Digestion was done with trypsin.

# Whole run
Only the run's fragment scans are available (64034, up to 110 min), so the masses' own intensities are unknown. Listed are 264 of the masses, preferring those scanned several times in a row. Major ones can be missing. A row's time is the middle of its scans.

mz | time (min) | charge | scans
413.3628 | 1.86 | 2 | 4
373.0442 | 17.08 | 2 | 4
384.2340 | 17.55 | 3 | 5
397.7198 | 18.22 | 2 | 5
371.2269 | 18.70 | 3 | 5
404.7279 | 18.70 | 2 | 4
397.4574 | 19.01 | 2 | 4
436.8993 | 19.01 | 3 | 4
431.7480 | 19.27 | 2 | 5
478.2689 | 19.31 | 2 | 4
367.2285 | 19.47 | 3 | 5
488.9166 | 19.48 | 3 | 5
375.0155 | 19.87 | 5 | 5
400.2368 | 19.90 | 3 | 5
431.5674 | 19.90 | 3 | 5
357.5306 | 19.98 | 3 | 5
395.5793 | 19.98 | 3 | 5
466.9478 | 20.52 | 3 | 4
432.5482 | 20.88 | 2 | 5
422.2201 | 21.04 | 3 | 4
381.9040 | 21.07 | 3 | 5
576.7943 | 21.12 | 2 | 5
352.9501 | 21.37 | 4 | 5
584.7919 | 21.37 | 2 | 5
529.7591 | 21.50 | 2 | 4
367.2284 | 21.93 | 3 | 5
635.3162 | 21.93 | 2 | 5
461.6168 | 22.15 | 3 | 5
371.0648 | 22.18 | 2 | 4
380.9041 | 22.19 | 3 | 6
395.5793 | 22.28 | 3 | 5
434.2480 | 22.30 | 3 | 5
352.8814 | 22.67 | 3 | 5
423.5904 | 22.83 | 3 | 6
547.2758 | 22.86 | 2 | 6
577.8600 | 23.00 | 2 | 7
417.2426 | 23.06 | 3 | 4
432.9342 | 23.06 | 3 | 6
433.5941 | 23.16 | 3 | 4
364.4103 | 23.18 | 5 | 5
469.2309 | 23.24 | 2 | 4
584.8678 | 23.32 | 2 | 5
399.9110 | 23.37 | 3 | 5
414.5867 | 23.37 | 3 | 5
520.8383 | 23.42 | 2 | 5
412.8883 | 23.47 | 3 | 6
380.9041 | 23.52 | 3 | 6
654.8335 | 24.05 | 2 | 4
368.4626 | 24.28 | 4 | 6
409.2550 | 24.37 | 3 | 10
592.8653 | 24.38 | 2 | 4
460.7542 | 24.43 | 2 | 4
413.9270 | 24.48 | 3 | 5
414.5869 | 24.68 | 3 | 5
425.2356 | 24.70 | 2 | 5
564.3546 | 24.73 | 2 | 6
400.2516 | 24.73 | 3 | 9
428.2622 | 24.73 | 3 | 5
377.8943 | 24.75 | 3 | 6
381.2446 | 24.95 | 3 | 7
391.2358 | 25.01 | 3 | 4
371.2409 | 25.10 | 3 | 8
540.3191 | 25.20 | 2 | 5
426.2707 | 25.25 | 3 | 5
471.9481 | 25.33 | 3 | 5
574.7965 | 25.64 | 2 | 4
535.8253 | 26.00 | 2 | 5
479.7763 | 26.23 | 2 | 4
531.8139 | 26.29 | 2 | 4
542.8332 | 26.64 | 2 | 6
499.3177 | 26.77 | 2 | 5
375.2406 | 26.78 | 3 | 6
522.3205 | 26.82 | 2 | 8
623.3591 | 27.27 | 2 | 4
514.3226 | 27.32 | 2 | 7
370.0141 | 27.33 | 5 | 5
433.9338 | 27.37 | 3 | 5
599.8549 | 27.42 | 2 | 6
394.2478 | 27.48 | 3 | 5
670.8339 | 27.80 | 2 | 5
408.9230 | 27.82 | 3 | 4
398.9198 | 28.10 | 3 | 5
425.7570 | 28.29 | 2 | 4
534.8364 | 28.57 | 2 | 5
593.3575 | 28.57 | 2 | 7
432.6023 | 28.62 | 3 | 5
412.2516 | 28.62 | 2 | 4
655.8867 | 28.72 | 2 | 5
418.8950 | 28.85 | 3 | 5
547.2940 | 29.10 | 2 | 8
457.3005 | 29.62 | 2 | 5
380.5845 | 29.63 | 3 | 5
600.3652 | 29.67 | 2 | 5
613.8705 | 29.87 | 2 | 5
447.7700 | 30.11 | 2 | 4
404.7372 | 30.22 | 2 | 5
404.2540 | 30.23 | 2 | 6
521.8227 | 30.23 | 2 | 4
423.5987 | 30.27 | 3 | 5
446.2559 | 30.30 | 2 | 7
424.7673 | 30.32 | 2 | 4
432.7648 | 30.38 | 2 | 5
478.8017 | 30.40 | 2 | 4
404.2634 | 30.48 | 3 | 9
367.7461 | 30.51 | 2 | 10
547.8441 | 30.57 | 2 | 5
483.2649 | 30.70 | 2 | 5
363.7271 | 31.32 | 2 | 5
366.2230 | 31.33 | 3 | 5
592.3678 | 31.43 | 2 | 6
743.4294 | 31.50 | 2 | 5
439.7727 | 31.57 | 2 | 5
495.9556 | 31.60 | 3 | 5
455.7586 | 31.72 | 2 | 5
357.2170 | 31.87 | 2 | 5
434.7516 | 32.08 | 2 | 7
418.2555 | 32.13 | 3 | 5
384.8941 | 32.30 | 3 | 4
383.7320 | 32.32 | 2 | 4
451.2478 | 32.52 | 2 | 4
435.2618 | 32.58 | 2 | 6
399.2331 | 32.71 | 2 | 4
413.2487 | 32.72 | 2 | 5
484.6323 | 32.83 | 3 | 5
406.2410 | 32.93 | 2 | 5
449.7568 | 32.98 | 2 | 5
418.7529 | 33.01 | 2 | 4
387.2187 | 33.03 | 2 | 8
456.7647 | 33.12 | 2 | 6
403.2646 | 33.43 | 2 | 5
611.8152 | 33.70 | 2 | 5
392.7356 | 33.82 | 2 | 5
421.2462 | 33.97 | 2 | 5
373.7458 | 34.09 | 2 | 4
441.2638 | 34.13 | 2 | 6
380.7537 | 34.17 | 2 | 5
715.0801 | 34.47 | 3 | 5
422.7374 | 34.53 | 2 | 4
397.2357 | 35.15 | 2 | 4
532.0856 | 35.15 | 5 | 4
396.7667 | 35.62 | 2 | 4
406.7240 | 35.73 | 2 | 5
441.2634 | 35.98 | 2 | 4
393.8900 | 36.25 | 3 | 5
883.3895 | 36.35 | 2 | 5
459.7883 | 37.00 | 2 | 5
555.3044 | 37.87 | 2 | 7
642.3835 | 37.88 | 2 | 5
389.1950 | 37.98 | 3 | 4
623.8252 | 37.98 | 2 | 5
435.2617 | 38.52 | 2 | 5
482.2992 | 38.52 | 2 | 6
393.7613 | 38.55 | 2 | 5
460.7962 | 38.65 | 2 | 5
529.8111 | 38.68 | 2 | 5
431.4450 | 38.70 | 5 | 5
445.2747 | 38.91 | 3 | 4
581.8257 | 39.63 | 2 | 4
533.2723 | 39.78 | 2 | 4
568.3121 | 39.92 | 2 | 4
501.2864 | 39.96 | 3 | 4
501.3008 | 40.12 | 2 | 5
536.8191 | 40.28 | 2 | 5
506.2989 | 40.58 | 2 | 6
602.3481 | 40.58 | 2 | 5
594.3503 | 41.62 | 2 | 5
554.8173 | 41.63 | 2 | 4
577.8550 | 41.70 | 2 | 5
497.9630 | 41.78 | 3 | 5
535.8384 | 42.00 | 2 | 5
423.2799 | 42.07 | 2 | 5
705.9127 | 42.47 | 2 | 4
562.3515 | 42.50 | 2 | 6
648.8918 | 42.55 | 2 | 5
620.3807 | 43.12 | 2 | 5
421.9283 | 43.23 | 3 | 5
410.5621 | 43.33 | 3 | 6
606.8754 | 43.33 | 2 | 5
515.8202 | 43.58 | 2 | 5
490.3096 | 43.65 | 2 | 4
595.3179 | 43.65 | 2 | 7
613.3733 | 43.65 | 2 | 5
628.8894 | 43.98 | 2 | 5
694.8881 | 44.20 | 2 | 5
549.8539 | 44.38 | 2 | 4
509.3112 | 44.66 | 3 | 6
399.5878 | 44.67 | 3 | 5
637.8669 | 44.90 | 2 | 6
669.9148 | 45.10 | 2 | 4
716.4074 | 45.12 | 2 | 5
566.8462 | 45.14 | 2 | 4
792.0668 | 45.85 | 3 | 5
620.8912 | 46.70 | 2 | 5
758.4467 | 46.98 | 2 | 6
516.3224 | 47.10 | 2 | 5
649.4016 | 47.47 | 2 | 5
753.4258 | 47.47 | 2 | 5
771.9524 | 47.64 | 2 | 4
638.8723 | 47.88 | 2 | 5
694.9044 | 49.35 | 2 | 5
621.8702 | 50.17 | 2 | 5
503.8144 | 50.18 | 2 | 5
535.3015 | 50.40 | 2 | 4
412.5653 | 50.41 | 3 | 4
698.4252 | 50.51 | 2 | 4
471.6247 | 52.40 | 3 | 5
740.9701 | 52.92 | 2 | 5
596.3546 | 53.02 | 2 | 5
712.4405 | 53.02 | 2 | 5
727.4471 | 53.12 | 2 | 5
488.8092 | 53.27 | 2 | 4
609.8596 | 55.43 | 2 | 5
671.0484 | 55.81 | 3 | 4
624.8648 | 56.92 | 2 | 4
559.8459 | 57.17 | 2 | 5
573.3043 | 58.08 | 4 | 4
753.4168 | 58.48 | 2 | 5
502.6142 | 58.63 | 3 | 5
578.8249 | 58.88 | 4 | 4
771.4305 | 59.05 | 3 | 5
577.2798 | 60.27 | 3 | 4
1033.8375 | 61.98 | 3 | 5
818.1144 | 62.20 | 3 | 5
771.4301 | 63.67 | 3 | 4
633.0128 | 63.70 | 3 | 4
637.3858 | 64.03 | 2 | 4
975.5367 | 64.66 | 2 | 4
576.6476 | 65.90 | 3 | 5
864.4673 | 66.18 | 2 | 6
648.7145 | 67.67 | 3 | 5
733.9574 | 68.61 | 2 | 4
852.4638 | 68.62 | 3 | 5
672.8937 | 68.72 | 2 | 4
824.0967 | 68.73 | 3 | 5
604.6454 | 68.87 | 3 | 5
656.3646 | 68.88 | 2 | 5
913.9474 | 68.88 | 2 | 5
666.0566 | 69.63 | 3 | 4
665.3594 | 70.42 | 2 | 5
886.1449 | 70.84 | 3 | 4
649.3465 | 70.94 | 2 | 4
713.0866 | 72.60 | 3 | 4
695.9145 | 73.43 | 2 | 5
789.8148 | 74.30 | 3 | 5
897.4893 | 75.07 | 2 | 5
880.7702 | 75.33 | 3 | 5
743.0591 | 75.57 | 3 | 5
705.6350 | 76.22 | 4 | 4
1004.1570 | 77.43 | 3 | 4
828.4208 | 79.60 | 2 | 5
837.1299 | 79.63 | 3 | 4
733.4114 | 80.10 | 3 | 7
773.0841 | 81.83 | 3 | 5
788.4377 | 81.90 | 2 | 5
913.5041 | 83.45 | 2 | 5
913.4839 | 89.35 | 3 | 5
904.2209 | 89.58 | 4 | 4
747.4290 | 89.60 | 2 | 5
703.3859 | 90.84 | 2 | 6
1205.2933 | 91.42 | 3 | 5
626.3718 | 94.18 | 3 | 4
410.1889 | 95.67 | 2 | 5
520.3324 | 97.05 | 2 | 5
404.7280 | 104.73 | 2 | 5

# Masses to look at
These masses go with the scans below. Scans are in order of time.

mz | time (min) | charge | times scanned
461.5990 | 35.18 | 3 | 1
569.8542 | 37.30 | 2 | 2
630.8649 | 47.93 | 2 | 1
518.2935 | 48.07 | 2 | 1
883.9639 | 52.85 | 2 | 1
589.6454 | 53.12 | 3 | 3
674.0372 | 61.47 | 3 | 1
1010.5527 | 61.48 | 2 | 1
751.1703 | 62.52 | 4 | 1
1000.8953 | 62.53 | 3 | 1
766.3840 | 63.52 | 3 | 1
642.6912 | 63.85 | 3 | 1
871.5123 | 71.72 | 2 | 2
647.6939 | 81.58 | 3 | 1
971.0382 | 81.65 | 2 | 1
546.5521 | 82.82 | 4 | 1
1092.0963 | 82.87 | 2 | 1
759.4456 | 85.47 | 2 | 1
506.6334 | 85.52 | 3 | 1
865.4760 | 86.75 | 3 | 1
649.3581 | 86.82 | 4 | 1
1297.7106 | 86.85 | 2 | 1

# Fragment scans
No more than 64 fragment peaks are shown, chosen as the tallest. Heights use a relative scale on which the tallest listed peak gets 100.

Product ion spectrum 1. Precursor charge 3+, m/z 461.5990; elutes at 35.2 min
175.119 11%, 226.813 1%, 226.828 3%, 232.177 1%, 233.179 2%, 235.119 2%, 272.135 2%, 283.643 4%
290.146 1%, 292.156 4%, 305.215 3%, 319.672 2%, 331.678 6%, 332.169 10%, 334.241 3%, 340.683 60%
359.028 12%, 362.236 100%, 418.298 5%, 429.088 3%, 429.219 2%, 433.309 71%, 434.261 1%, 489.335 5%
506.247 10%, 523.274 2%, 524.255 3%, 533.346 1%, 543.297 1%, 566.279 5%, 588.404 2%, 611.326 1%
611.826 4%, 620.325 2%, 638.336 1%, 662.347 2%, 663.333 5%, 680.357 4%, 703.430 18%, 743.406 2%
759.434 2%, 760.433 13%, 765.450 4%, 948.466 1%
Best hit: (tmtpro)-LAVDPHRDR
ID confidence: secure
Interpreted peaks:
* 175.12 = y(1)
* 290.15 = y(2)
* 292.16 = y(4)++
* 680.36 = y(5)
* 340.68 = y(5)++
* 418.30 = b(1)
* 489.34 = b(2)
* 588.40 = b(3)
* 703.43 = b(4)
* 272.14 = y(2)-H2O
* 429.22 = y(3)-NH3
* 566.28 = y(4)-NH3
* 283.64 = y(4)-NH3++
* 662.35 = y(5)-H2O
* 663.33 = y(5)-NH3
* 331.68 = y(5)-H2O++
* 332.17 = y(5)-NH3++
* 948.47 = y(8)-NH3
* 506.25 = int(DPHR)
* 305.22 = whole tag

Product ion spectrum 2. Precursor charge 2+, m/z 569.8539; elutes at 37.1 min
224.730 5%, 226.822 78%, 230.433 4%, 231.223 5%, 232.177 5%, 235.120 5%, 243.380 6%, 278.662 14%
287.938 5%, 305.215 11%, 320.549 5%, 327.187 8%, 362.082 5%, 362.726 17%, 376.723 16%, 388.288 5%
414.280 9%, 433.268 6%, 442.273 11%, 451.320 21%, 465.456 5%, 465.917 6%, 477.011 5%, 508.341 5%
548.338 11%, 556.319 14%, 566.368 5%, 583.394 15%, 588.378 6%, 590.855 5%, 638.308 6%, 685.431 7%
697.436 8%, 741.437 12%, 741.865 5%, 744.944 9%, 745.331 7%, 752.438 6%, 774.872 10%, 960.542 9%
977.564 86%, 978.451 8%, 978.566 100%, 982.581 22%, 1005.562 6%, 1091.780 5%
Best hit: (tmtpro)-HNPVLVR
ID confidence: probable
Interpreted peaks:
* 583.39 = y(5)
* 697.44 = y(6)
* 442.27 = b(1)
* 556.32 = b(2)
* 752.44 = b(4)
* 376.72 = b(4)++
* 433.27 = b(5)++
* 566.37 = y(5)-NH3
* 414.28 = a(1)
* 305.22 = whole tag

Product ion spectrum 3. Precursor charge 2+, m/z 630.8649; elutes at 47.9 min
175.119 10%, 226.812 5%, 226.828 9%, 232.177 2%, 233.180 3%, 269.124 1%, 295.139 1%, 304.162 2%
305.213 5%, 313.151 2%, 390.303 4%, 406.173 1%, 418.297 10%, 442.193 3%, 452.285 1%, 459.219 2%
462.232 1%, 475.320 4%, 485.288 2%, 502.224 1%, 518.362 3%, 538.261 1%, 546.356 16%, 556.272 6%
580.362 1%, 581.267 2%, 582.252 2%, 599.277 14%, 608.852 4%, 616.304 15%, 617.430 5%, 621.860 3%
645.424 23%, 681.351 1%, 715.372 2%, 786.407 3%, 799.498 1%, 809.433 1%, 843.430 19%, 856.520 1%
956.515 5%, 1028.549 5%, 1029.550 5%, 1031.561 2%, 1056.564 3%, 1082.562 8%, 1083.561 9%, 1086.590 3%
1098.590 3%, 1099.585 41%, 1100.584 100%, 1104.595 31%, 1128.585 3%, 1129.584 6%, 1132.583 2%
Best hit: (tmtpro)-LGAVPGGTER
ID confidence: secure
Interpreted peaks:
* 175.12 = y(1)
* 304.16 = y(2)
* 462.23 = y(4)
* 616.30 = y(6)
* 715.37 = y(7)
* 786.41 = y(8)
* 843.43 = y(9)
* 418.30 = b(1)
* 475.32 = b(2)
* 546.36 = b(3)
* 645.42 = b(4)
* 799.50 = b(6)
* 856.52 = b(7)
* 502.22 = y(5)-NH3
* 599.28 = y(6)-NH3
* 390.30 = a(1)
* 518.36 = a(3)
* 617.43 = a(4)
* 621.86 = precursor-H2O++
* 313.15 = int(PGGT)
* 442.19 = int(PGGTE)
* 305.21 = whole tag

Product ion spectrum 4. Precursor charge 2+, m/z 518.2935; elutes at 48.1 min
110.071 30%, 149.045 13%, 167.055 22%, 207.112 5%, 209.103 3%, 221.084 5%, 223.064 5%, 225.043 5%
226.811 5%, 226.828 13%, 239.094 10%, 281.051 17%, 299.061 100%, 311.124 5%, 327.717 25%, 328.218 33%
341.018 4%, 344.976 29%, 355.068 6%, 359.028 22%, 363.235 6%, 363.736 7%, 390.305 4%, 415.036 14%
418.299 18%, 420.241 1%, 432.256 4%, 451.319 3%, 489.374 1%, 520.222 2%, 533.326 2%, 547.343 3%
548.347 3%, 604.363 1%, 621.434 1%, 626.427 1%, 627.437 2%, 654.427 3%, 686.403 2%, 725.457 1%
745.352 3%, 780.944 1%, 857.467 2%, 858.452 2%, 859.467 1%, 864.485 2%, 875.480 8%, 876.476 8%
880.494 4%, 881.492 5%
Best hit: unassigned

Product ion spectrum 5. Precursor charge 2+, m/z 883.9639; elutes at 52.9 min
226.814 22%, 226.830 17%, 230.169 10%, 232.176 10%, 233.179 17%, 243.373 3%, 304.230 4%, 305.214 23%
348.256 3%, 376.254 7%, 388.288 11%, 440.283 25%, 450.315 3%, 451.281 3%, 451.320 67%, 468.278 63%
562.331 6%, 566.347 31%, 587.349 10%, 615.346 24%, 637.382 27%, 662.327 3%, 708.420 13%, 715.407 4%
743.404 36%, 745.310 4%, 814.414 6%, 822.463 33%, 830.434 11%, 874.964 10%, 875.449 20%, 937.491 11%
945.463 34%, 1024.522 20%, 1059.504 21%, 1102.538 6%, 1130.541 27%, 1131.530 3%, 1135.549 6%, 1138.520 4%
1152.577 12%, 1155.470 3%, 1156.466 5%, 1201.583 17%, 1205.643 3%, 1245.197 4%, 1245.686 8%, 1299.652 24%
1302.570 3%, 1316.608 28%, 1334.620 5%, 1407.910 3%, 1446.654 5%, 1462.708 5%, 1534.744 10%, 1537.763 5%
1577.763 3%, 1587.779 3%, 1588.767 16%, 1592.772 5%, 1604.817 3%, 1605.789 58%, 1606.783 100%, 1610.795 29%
Best hit: (tmtpro)-YFQSDNAADK(tmtpro)
ID confidence: secure
Interpreted peaks:
* 451.32 = y(1)
* 566.35 = y(2)
* 637.38 = y(3)
* 708.42 = y(4)
* 822.46 = y(5)
* 937.49 = y(6)
* 1024.52 = y(7)
* 1152.58 = y(8)
* 1299.65 = y(9)
* 468.28 = b(1)
* 615.35 = b(2)
* 743.40 = b(3)
* 830.43 = b(4)
* 945.46 = b(5)
* 1059.50 = b(6)
* 1130.54 = b(7)
* 1201.58 = b(8)
* 1316.61 = b(9)
* 1135.55 = y(8)-NH3
* 440.28 = a(1)
* 587.35 = a(2)
* 715.41 = a(3)
* 874.96 = precursor-H2O++
* 875.45 = precursor-NH3++
* 305.21 = whole tag

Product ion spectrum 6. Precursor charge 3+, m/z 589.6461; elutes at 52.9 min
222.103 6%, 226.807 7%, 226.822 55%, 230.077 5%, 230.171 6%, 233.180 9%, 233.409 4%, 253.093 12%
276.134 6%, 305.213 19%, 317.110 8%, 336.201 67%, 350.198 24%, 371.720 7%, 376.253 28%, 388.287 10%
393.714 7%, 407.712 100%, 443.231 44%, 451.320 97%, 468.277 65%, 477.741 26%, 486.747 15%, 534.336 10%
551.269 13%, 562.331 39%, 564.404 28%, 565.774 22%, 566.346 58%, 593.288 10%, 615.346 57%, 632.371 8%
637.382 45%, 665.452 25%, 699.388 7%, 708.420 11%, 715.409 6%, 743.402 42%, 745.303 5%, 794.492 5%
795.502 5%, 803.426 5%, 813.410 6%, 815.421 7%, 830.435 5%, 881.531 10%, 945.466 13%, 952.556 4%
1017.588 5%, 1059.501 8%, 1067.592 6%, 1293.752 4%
The same neutral mass as scan 5, at another charge and at about the same time. Recurring here: that scan's b(3), b(4), b(5), b(6), y(1), y(2), y(3) and y(4).
Best hit: (tmtpro)-YFQSDNAADK(tmtpro)
ID confidence: secure
Interpreted peaks:
* 451.32 = y(1)
* 566.35 = y(2)
* 637.38 = y(3)
* 708.42 = y(4)
* 468.28 = b(1)
* 615.35 = b(2)
* 743.40 = b(3)
* 830.44 = b(4)
* 945.47 = b(5)
* 1059.50 = b(6)
* 813.41 = b(4)-NH3
* 715.41 = a(3)
* 317.11 = int(SDN)
* 305.21 = whole tag
Another precursor seems to contribute: (tmtpro)-AWHDASETIK(tmtpro) [z=3] - b(2) 562.33, y(2) 564.40, y(3) 665.45, b(3) 699.39, y(4) 794.49, y(5) 881.53, y(6) 952.56, y(7) 1067.59

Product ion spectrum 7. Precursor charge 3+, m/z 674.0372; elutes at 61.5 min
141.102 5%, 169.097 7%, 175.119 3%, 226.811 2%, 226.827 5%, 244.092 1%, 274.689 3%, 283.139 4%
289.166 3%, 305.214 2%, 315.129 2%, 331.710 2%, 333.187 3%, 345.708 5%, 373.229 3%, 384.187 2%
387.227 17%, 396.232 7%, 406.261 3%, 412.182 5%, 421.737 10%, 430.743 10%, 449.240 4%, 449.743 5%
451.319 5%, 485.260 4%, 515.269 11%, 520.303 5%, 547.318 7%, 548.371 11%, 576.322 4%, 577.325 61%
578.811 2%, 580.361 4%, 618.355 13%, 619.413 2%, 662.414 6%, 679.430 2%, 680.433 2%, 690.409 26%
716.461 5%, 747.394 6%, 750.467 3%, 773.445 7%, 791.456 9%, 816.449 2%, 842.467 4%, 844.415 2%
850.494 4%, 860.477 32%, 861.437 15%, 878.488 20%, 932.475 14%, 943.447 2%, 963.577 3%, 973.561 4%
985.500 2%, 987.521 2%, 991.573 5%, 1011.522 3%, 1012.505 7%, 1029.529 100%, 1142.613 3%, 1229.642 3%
Best hit: (tmtpro)-TGGGLTSLPANEATLSAR
ID confidence: secure
Interpreted peaks:
* 175.12 = y(1)
* 333.19 = y(3)
* 547.32 = y(5)
* 618.36 = y(6)
* 747.39 = y(7)
* 861.44 = y(8)
* 932.48 = y(9)
* 1029.53 = y(10)
* 515.27 = y(10)++
* 1142.61 = y(11)
* 1229.64 = y(12)
* 406.26 = b(1)
* 520.30 = b(3)
* 577.33 = b(4)
* 690.41 = b(5)
* 791.46 = b(6)
* 878.49 = b(7)
* 991.57 = b(8)
* 844.42 = y(8)-NH3
* 1011.52 = y(10)-H2O
* 1012.51 = y(10)-NH3
* 773.45 = b(6)-H2O
* 860.48 = b(7)-H2O
* 973.56 = b(8)-H2O
* 662.41 = a(5)
* 850.49 = a(7)
* 963.58 = a(8)
* 141.10 = int(PA-CO)
* 169.10 = int(PA)
* 244.09 = int(NE)
* 283.14 = int(PAN)
* 315.13 = int(ANE)
* 412.18 = int(PANE)
* 305.21 = whole tag

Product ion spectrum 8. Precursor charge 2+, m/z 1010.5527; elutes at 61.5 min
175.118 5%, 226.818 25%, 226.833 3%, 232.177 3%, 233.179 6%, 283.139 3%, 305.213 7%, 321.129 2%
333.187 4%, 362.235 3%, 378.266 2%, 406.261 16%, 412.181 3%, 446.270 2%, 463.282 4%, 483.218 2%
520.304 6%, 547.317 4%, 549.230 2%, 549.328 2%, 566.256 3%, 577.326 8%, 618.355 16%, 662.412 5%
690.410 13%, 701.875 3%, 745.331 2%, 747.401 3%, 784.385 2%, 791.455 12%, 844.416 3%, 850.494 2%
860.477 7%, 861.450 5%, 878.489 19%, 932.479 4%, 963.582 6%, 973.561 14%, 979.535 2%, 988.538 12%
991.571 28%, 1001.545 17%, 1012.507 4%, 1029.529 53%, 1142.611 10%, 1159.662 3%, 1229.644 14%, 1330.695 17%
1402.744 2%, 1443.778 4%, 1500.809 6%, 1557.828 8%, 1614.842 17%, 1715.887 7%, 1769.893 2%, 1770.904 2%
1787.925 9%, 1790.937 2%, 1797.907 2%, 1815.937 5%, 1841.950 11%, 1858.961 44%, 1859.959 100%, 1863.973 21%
The same neutral mass as scan 7, in a different charge state and at about the same time. Recurring here: that scan's y(3), y(5), y(6), y(7), y(9), y(10), y(11) and y(12).
Best hit: (tmtpro)-TGGGLTSLPANEATLSAR
ID confidence: secure
Interpreted peaks:
* 175.12 = y(1)
* 333.19 = y(3)
* 446.27 = y(4)
* 547.32 = y(5)
* 618.36 = y(6)
* 747.40 = y(7)
* 932.48 = y(9)
* 1029.53 = y(10)
* 1142.61 = y(11)
* 1229.64 = y(12)
* 1330.70 = y(13)
* 1443.78 = y(14)
* 1500.81 = y(15)
* 1557.83 = y(16)
* 1614.84 = y(17)
* 406.26 = b(1)
* 463.28 = b(2)
* 520.30 = b(3)
* 577.33 = b(4)
* 690.41 = b(5)
* 791.46 = b(6)
* 878.49 = b(7)
* 991.57 = b(8)
* 1159.66 = b(10)
* 1402.74 = b(12)
* 844.42 = y(8)-NH3
* 1012.51 = y(10)-NH3
* 860.48 = b(7)-H2O
* 973.56 = b(8)-H2O
* 378.27 = a(1)
* 549.33 = a(4)
* 662.41 = a(5)
* 850.49 = a(7)
* 963.58 = a(8)
* 1001.55 = precursor-H2O++
* 283.14 = int(PAN)
* 412.18 = int(PANE)
* 483.22 = int(PANEA)
* 305.21 = whole tag

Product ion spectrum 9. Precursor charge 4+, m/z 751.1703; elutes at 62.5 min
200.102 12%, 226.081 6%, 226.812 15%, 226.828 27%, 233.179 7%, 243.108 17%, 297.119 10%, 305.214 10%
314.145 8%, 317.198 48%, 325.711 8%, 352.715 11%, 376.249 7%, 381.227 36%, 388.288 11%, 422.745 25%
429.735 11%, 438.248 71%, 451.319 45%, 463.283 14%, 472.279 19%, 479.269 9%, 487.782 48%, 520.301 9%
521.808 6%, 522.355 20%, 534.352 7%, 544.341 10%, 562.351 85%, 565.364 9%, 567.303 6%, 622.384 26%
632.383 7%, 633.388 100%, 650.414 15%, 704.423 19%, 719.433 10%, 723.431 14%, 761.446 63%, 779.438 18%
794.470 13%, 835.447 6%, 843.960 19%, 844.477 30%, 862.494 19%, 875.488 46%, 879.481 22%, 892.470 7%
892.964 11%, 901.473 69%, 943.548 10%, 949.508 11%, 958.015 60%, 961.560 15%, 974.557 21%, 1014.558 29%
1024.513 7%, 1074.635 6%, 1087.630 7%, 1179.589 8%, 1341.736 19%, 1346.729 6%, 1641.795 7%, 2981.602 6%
Best hit: (tmtpro)-ASVAQNVILN(deam)ETK(tmtpro)DDATGNK(tmtpro)
ID confidence: secure
Interpreted peaks:
* 451.32 = y(1)
* 565.36 = y(2)
* 622.38 = y(3)
* 723.43 = y(4)
* 794.47 = y(5)
* 1024.51 = y(7)
* 779.44 = y(9)++
* 843.96 = y(10)++
* 901.47 = y(11)++
* 958.02 = y(12)++
* 1014.56 = y(13)++
* 376.25 = b(1)
* 463.28 = b(2)
* 562.35 = b(3)
* 633.39 = b(4)
* 761.45 = b(5)
* 875.49 = b(6)
* 974.56 = b(7)
* 892.47 = y(6)-NH3
* 835.45 = y(10)-NH3++
* 892.96 = y(11)-NH3++
* 949.51 = y(12)-NH3++
* 544.34 = b(3)-H2O
* 534.35 = a(3)
* 200.10 = int(AQ)
* 243.11 = int(QN)
* 314.15 = int(AQN)
* 305.21 = whole tag

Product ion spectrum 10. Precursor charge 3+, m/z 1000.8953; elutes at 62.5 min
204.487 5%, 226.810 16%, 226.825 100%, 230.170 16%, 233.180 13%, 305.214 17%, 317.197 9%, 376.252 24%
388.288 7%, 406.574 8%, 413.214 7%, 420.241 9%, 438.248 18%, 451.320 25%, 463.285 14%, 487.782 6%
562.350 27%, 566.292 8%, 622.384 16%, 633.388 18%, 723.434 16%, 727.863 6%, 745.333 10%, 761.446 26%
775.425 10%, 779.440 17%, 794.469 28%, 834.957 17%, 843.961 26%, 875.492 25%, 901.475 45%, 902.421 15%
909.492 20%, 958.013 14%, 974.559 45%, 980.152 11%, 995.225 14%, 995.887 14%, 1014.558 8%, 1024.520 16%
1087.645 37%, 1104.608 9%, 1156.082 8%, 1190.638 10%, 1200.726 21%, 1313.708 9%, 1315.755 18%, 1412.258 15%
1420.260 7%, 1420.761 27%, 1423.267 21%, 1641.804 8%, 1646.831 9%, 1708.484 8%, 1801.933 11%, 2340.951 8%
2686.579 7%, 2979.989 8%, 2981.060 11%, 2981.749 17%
Relative to scan 9, this peptide measures about 0.99 Da lighter. Recurring here: that scan's b(7), y(1), y(3), y(4), y(5), y(7), y(9)++ and y(10)++.
Best hit: (tmtpro)-ASVAQNVILNETK(tmtpro)DDATGNK(tmtpro)
ID confidence: secure
Interpreted peaks:
* 451.32 = y(1)
* 622.38 = y(3)
* 723.43 = y(4)
* 794.47 = y(5)
* 909.49 = y(6)
* 1024.52 = y(7)
* 779.44 = y(9)++
* 843.96 = y(10)++
* 376.25 = b(1)
* 463.29 = b(2)
* 562.35 = b(3)
* 633.39 = b(4)
* 761.45 = b(5)
* 875.49 = b(6)
* 974.56 = b(7)
* 1087.65 = b(8)
* 1200.73 = b(9)
* 834.96 = y(10)-H2O++
* 995.23 = precursor-NH3+++
* 413.21 = int(VAQN)
* 305.21 = whole tag

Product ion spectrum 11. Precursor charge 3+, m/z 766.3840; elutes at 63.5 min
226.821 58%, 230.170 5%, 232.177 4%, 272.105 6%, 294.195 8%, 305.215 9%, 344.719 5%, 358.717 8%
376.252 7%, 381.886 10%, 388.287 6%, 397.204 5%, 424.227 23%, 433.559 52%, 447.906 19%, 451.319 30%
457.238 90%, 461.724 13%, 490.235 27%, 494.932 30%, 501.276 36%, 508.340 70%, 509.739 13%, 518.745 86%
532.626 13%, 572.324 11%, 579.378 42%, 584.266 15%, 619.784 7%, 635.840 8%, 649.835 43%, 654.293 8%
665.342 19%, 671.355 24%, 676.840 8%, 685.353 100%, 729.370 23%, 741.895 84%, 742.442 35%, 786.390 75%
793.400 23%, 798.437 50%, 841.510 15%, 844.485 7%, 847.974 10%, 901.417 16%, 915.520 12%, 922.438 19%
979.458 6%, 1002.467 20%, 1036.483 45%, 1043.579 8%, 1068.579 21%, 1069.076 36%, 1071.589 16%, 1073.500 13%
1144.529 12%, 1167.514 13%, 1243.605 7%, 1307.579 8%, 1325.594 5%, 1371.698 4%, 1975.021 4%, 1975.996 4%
Best hit: (tmtpro)-GTSDQEGGMASMVYAGK(tmtpro)
ID confidence: secure
Interpreted peaks:
* 451.32 = y(1)
* 508.34 = y(2)
* 579.38 = y(3)
* 742.44 = y(4)
* 841.51 = y(5)
* 665.34 = b(4)
* 793.40 = b(5)
* 922.44 = b(6)
* 979.46 = b(7)
* 1036.48 = b(8)
* 1325.59 = b(11)
* 1307.58 = b(11)-H2O
* 305.22 = whole tag

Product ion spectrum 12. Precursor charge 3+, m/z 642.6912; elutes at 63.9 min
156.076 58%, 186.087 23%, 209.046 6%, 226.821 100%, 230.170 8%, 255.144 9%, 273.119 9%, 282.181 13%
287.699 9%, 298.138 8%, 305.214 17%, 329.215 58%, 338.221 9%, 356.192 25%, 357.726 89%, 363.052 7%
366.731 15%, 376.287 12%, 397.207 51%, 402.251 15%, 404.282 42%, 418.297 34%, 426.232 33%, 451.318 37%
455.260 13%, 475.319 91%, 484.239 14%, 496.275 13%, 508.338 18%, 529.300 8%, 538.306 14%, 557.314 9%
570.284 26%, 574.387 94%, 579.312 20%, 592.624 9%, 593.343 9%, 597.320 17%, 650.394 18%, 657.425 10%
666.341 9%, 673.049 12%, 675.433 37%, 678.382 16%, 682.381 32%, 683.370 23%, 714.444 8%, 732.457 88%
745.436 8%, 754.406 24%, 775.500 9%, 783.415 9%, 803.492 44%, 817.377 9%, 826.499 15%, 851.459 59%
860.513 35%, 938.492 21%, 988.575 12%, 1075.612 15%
Best hit: (tmtpro)-VAVTGAGQSPALDVTVH
ID confidence: secure
Interpreted peaks:
* 156.08 = y(1)
* 255.14 = y(2)
* 356.19 = y(3)
* 455.26 = y(4)
* 570.28 = y(5)
* 683.37 = y(6)
* 754.41 = y(7)
* 851.46 = y(8)
* 426.23 = y(8)++
* 938.49 = y(9)
* 404.28 = b(1)
* 475.32 = b(2)
* 574.39 = b(3)
* 675.43 = b(4)
* 732.46 = b(5)
* 803.49 = b(6)
* 860.51 = b(7)
* 988.58 = b(8)
* 1075.61 = b(9)
* 657.43 = b(4)-H2O
* 714.44 = b(5)-H2O
* 376.29 = a(1)
* 775.50 = a(6)
* 186.09 = int(GQ)
* 273.12 = int(GQS)
* 282.18 = int(PAL)
* 397.21 = int(PALD)
* 496.28 = int(PALDV)
* 597.32 = int(PALDVT)
* 305.21 = whole tag

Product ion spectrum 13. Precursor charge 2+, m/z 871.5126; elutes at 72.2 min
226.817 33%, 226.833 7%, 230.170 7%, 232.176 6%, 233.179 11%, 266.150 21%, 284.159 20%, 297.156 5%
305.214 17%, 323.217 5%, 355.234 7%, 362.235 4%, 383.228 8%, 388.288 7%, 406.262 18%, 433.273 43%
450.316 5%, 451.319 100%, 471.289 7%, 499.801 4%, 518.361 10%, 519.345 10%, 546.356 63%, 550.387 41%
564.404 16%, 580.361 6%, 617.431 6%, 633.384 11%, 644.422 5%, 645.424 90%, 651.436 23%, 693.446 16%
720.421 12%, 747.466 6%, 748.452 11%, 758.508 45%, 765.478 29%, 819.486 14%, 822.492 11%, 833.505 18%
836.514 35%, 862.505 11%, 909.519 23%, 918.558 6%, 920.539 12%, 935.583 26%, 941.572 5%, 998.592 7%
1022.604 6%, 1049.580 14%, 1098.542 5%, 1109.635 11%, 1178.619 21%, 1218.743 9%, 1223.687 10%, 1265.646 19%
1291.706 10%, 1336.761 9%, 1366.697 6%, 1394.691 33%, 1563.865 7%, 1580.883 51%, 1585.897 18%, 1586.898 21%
Best hit: (tmtpro)-TLNSLSEELK(tmtpro)
ID confidence: secure
Interpreted peaks:
* 451.32 = y(1)
* 564.40 = y(2)
* 693.45 = y(3)
* 822.49 = y(4)
* 909.52 = y(5)
* 1022.60 = y(6)
* 1109.64 = y(7)
* 1223.69 = y(8)
* 1336.76 = y(9)
* 406.26 = b(1)
* 519.35 = b(2)
* 633.38 = b(3)
* 720.42 = b(4)
* 833.51 = b(5)
* 920.54 = b(6)
* 1049.58 = b(7)
* 1178.62 = b(8)
* 1291.71 = b(9)
* 862.51 = precursor-H2O++
* 305.21 = whole tag

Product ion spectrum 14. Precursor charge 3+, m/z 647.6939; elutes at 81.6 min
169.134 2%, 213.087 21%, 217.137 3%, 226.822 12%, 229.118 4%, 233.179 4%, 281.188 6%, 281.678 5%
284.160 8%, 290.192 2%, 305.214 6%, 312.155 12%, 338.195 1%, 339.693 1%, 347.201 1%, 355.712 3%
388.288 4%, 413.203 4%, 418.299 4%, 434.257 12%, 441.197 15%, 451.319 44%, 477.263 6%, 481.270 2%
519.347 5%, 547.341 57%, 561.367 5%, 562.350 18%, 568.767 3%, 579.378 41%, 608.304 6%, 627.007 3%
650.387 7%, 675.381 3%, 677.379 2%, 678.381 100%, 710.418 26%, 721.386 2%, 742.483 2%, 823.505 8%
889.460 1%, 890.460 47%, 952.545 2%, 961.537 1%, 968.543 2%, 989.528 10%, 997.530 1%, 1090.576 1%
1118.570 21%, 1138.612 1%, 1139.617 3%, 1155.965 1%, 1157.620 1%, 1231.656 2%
Best hit: (tmtpro)-ELMPDVELMQK(tmtpro)
ID confidence: secure
Interpreted peaks:
* 451.32 = y(1)
* 579.38 = y(2)
* 290.19 = y(2)++
* 710.42 = y(3)
* 355.71 = y(3)++
* 823.51 = y(4)
* 952.55 = y(5)
* 434.26 = b(1)
* 547.34 = b(2)
* 678.38 = b(3)
* 890.46 = b(5)
* 989.53 = b(6)
* 1118.57 = b(7)
* 1231.66 = b(8)
* 561.37 = y(2)-H2O
* 562.35 = y(2)-NH3
* 281.68 = y(2)-NH3++
* 347.20 = y(3)-NH3++
* 519.35 = a(2)
* 650.39 = a(3)
* 961.54 = a(6)
* 1090.58 = a(7)
* 213.09 = int(PD)
* 229.12 = int(VE)
* 312.16 = int(PDV)
* 441.20 = int(PDVE)
* 305.21 = whole tag

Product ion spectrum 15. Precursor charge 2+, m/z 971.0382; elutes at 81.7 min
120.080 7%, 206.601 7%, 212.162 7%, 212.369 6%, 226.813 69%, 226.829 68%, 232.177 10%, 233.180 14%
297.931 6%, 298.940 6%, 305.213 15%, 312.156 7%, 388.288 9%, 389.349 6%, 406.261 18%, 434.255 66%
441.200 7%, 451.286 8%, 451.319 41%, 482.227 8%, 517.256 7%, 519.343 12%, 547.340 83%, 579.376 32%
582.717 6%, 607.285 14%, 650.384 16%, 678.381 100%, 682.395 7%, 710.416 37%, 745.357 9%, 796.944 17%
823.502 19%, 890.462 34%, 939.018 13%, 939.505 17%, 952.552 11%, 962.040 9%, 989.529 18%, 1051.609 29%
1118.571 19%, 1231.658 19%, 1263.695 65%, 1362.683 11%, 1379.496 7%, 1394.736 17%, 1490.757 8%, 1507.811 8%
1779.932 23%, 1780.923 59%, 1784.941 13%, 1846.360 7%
Same neutral mass as scan 14, in a different charge state and at about the same time. Recurring here: scan 14's b(6), b(7), b(8), y(1), y(2), y(3), y(4) and y(5).
Best hit: (tmtpro)-ELMPDVELMQK(tmtpro)
ID confidence: secure
Interpreted peaks:
* 451.32 = y(1)
* 579.38 = y(2)
* 710.42 = y(3)
* 823.50 = y(4)
* 952.55 = y(5)
* 1051.61 = y(6)
* 1263.70 = y(8)
* 1394.74 = y(9)
* 1507.81 = y(10)
* 434.26 = b(1)
* 547.34 = b(2)
* 678.38 = b(3)
* 890.46 = b(5)
* 989.53 = b(6)
* 1118.57 = b(7)
* 1231.66 = b(8)
* 1362.68 = b(9)
* 1490.76 = b(10)
* 406.26 = a(1)
* 519.34 = a(2)
* 650.38 = a(3)
* 962.04 = precursor-H2O++
* 312.16 = int(PDV)
* 441.20 = int(PDVE)
* 305.21 = whole tag

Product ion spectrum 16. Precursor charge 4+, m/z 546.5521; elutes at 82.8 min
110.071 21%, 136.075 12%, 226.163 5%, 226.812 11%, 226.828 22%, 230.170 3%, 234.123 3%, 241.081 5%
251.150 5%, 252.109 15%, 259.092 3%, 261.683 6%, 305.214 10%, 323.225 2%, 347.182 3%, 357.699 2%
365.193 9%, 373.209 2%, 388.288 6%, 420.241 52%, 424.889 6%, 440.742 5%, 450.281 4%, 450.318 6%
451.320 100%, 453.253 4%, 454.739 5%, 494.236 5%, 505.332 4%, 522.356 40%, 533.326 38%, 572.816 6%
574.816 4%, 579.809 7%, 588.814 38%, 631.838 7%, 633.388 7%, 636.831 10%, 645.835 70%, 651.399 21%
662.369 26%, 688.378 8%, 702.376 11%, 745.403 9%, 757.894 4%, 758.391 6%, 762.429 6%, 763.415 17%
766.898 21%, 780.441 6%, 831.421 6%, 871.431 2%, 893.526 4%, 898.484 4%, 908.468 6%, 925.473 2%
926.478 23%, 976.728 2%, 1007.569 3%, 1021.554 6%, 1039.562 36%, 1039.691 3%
Best hit: (tmtpro)-DLETYLHNIEEAK(tmtpro)
ID confidence: secure
Interpreted peaks:
* 451.32 = y(1)
* 226.16 = y(1)++
* 522.36 = y(2)
* 261.68 = y(2)++
* 651.40 = y(3)
* 780.44 = y(4)
* 893.53 = y(5)
* 1007.57 = y(6)
* 572.82 = y(7)++
* 420.24 = b(1)
* 533.33 = b(2)
* 662.37 = b(3)
* 763.42 = b(4)
* 926.48 = b(5)
* 1039.56 = b(6)
* 588.81 = b(7)++
* 645.84 = b(8)++
* 702.38 = b(9)++
* 766.90 = b(10)++
* 831.42 = b(11)++
* 633.39 = y(3)-H2O
* 762.43 = y(4)-H2O
* 745.40 = b(4)-H2O
* 908.47 = b(5)-H2O
* 1021.55 = b(6)-H2O
* 579.81 = b(7)-H2O++
* 636.83 = b(8)-H2O++
* 757.89 = b(10)-H2O++
* 758.39 = b(10)-NH3++
* 505.33 = a(2)
* 898.48 = a(5)
* 241.08 = int(EE-H2O)
* 251.15 = int(LH)
* 252.11 = int(HN)
* 259.09 = int(EE)
* 365.19 = int(LHN)
* 494.24 = int(HNIE)
* 110.07 = Imm-H
* 136.08 = Imm-Y
* 305.21 = whole tag

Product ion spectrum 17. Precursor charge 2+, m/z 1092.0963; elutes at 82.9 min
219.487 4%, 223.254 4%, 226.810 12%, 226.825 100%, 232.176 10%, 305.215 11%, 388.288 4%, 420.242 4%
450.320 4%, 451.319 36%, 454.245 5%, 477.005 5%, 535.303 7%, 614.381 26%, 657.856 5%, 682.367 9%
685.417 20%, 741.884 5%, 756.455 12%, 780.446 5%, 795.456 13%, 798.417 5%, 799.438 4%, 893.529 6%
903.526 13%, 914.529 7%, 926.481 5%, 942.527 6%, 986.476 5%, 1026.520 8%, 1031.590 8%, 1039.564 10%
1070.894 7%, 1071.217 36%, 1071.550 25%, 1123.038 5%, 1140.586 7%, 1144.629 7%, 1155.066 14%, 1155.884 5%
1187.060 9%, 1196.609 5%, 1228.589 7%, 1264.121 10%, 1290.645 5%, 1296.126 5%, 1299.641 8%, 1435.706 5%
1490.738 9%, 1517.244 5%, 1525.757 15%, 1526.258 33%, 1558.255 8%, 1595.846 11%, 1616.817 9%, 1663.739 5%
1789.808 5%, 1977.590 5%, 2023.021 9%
The same neutral mass as scan 16, in a different charge state and at about the same time. Recurring here: that scan's b(1), b(5), b(6), y(1), y(4) and y(5).
Best hit: (tmtpro)-DLETYLHNIEEAK(tmtpro)
ID confidence: probable
Interpreted peaks:
* 451.32 = y(1)
* 780.45 = y(4)
* 893.53 = y(5)
* 1144.63 = y(7)
* 420.24 = b(1)
* 926.48 = b(5)
* 1039.56 = b(6)
* 305.22 = whole tag
Another precursor seems to contribute: (tmtpro)-TEFLFM(ox)DRDALPTEEEQFAAYK(tmtpro) [z=3] - b(2) 535.30, y(2) 614.38, y(3) 685.42, y(4) 756.46, b(4) 795.46, y(5) 903.53, b(5) 942.53, y(6) 1031.59, y(11) 1616.82

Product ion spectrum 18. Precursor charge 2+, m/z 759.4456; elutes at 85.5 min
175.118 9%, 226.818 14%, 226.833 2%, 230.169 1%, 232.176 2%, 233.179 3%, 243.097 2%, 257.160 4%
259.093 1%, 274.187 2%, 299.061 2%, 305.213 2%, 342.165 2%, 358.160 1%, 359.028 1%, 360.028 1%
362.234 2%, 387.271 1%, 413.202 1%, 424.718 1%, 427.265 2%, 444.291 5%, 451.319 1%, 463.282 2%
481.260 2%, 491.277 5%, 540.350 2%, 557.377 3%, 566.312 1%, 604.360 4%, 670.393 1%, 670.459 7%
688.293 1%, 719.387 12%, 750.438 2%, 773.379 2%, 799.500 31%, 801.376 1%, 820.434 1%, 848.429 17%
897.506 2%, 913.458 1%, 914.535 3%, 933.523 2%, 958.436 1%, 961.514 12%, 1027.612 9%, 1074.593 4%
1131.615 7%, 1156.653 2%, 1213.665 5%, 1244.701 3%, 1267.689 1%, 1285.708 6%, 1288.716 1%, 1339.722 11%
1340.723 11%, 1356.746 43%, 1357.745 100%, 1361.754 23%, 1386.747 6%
Best hit: (tmtpro)-GELDEIIGIVR
ID confidence: secure
Interpreted peaks:
* 175.12 = y(1)
* 274.19 = y(2)
* 387.27 = y(3)
* 444.29 = y(4)
* 557.38 = y(5)
* 670.46 = y(6)
* 799.50 = y(7)
* 914.54 = y(8)
* 1027.61 = y(9)
* 1156.65 = y(10)
* 362.23 = b(1)
* 491.28 = b(2)
* 604.36 = b(3)
* 719.39 = b(4)
* 848.43 = b(5)
* 961.51 = b(6)
* 1074.59 = b(7)
* 1131.62 = b(8)
* 1244.70 = b(9)
* 257.16 = y(2)-NH3
* 427.27 = y(4)-NH3
* 540.35 = y(5)-NH3
* 897.51 = y(8)-NH3
* 463.28 = a(2)
* 820.43 = a(5)
* 933.52 = a(6)
* 750.44 = precursor-H2O++
* 358.16 = int(ELD)
* 305.21 = whole tag

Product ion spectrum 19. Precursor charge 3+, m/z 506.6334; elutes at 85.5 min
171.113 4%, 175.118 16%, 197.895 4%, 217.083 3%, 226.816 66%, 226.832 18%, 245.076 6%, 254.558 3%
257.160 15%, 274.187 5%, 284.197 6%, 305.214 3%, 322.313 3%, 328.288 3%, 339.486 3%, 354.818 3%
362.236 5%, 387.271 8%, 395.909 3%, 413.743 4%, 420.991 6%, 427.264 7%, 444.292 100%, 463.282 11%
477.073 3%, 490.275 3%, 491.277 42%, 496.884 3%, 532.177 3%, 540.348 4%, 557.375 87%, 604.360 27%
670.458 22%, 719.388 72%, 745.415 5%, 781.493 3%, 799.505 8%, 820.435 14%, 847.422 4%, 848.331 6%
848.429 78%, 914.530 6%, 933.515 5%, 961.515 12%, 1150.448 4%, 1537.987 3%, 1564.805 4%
Same neutral mass as scan 18, in a different charge state and at about the same time. Recurring here: scan 18's y(1), y(2), y(3), y(4), y(5), y(6), y(7) and y(8).
Best hit: (tmtpro)-GELDEIIGIVR
ID confidence: secure
Interpreted peaks:
* 175.12 = y(1)
* 274.19 = y(2)
* 387.27 = y(3)
* 444.29 = y(4)
* 557.38 = y(5)
* 670.46 = y(6)
* 799.51 = y(7)
* 914.53 = y(8)
* 362.24 = b(1)
* 491.28 = b(2)
* 604.36 = b(3)
* 719.39 = b(4)
* 848.43 = b(5)
* 961.52 = b(6)
* 257.16 = y(2)-NH3
* 427.26 = y(4)-NH3
* 540.35 = y(5)-NH3
* 781.49 = y(7)-H2O
* 463.28 = a(2)
* 820.44 = a(5)
* 933.52 = a(6)
* 171.11 = int(IG)
* 217.08 = int(DE-CO)
* 245.08 = int(DE)
* 284.20 = int(IIG)
* 305.21 = whole tag

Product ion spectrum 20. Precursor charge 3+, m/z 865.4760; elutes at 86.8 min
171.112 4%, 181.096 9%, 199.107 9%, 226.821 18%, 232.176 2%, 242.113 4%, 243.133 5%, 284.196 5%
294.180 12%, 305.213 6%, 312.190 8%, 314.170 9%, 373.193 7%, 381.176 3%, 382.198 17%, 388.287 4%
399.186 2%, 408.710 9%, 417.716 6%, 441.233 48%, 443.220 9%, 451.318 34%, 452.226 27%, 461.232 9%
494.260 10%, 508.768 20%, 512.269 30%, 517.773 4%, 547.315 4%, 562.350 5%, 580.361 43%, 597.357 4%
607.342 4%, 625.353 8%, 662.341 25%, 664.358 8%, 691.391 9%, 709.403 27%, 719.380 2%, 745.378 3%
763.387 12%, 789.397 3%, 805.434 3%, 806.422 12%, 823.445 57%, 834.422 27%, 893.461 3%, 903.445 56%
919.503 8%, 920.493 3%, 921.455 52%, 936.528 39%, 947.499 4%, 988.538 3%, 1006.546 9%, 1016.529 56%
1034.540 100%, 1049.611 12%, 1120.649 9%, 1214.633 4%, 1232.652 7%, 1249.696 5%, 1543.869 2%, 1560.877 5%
Best hit: (tmtpro)-NAGDTASIPTIEAILNEEK(tmtpro)
ID confidence: secure
Interpreted peaks:
* 451.32 = y(1)
* 580.36 = y(2)
* 709.40 = y(3)
* 823.45 = y(4)
* 936.53 = y(5)
* 1049.61 = y(6)
* 1120.65 = y(7)
* 1249.70 = y(8)
* 625.35 = y(8)++
* 1560.88 = y(11)
* 547.32 = b(3)
* 662.34 = b(4)
* 763.39 = b(5)
* 834.42 = b(6)
* 921.46 = b(7)
* 1034.54 = b(8)
* 562.35 = y(2)-H2O
* 691.39 = y(3)-H2O
* 805.43 = y(4)-H2O
* 806.42 = y(4)-NH3
* 919.50 = y(5)-NH3
* 745.38 = b(5)-H2O
* 903.45 = b(7)-H2O
* 1016.53 = b(8)-H2O
* 1214.63 = b(10)-H2O
* 893.46 = a(7)
* 1006.55 = a(8)
* 171.11 = int(PT-CO)
* 181.10 = int(PT-H2O)
* 199.11 = int(PT)
* 243.13 = int(IE)
* 294.18 = int(IPT-H2O)
* 312.19 = int(IPT)
* 314.17 = int(IEA)
* 441.23 = int(PTIE)
* 512.27 = int(PTIEA)
* 305.21 = whole tag

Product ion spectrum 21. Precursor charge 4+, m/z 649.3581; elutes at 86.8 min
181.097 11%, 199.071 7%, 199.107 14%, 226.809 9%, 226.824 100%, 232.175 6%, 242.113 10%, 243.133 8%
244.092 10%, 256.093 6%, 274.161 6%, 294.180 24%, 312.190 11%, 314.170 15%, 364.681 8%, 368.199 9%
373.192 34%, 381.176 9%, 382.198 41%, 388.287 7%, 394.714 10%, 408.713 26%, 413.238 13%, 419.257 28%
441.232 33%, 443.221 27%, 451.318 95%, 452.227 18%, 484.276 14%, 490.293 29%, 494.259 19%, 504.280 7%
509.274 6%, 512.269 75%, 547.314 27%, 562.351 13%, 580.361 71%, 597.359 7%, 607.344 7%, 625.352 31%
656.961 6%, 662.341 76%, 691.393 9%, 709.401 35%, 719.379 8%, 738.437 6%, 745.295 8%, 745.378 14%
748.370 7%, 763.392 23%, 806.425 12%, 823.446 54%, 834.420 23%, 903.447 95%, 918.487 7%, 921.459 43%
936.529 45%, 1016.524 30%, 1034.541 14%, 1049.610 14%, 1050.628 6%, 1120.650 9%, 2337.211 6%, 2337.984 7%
Same neutral mass as scan 20, in a different charge state and at about the same time. Shared peaks include scan 20's y(1), y(2), y(3), y(4), y(5), y(6), y(7) and y(8)++.
Best hit: (tmtpro)-NAGDTASIPTIEAILNEEK(tmtpro)
ID confidence: secure
Interpreted peaks:
* 451.32 = y(1)
* 580.36 = y(2)
* 709.40 = y(3)
* 823.45 = y(4)
* 936.53 = y(5)
* 1049.61 = y(6)
* 1120.65 = y(7)
* 625.35 = y(8)++
* 419.26 = b(1)
* 490.29 = b(2)
* 547.31 = b(3)
* 662.34 = b(4)
* 763.39 = b(5)
* 834.42 = b(6)
* 921.46 = b(7)
* 1034.54 = b(8)
* 562.35 = y(2)-H2O
* 691.39 = y(3)-H2O
* 806.43 = y(4)-NH3
* 745.38 = b(5)-H2O
* 903.45 = b(7)-H2O
* 1016.52 = b(8)-H2O
* 181.10 = int(PT-H2O)
* 199.11 = int(PT)
* 243.13 = int(IE)
* 244.09 = int(NE)
* 294.18 = int(IPT-H2O)
* 312.19 = int(IPT)
* 314.17 = int(IEA)
* 441.23 = int(PTIE)
* 512.27 = int(PTIEA)

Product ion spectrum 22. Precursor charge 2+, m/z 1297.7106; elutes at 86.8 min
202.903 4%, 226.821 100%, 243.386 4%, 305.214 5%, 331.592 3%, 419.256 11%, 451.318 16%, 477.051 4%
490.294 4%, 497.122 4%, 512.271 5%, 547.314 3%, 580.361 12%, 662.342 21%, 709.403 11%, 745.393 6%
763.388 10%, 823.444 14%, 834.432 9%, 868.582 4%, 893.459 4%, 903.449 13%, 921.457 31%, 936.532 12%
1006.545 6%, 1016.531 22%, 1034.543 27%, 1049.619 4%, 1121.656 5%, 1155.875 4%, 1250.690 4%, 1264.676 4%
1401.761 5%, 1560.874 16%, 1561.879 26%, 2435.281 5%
Same neutral mass as scan 20, in a different charge state and at about the same time. Recurring here: that scan's b(8), y(1), y(2), y(3), y(4), y(5), y(6) and y(11).
Best hit: (tmtpro)-NAGDTASIPTIEAILNEEK(tmtpro)
ID confidence: secure
Interpreted peaks:
* 451.32 = y(1)
* 580.36 = y(2)
* 709.40 = y(3)
* 823.44 = y(4)
* 936.53 = y(5)
* 1049.62 = y(6)
* 1560.87 = y(11)
* 419.26 = b(1)
* 490.29 = b(2)
* 547.31 = b(3)
* 662.34 = b(4)
* 763.39 = b(5)
* 834.43 = b(6)
* 921.46 = b(7)
* 1034.54 = b(8)
* 903.45 = b(7)-H2O
* 1016.53 = b(8)-H2O
* 893.46 = a(7)
* 1006.55 = a(8)
* 512.27 = int(PTIEA)
* 305.21 = whole tag
* 1561.88 = y(11) isotope

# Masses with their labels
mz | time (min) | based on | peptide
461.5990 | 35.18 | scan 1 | (tmtpro)-LAVDPHRDR
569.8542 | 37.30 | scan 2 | (tmtpro)-HNPVLVR
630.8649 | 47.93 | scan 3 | (tmtpro)-LGAVPGGTER
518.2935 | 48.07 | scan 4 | unassigned
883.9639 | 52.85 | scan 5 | (tmtpro)-YFQSDNAADK(tmtpro)
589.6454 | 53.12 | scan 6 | (tmtpro)-YFQSDNAADK(tmtpro)
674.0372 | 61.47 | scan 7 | (tmtpro)-TGGGLTSLPANEATLSAR
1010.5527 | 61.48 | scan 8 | (tmtpro)-TGGGLTSLPANEATLSAR
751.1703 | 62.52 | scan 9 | (tmtpro)-ASVAQNVILN(deam)ETK(tmtpro)DDATGNK(tmtpro)
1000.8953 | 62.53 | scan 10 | (tmtpro)-ASVAQNVILNETK(tmtpro)DDATGNK(tmtpro)
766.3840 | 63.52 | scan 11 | (tmtpro)-GTSDQEGGMASMVYAGK(tmtpro)
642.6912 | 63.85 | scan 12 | (tmtpro)-VAVTGAGQSPALDVTVH
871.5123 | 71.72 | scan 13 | (tmtpro)-TLNSLSEELK(tmtpro)
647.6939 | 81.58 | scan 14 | (tmtpro)-ELMPDVELMQK(tmtpro)
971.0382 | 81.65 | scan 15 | (tmtpro)-ELMPDVELMQK(tmtpro)
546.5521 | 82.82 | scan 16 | (tmtpro)-DLETYLHNIEEAK(tmtpro)
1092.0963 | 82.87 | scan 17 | (tmtpro)-DLETYLHNIEEAK(tmtpro)
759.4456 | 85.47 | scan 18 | (tmtpro)-GELDEIIGIVR
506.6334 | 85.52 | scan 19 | (tmtpro)-GELDEIIGIVR
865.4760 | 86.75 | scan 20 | (tmtpro)-NAGDTASIPTIEAILNEEK(tmtpro)
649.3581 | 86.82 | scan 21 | (tmtpro)-NAGDTASIPTIEAILNEEK(tmtpro)
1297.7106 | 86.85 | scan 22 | (tmtpro)-NAGDTASIPTIEAILNEEK(tmtpro)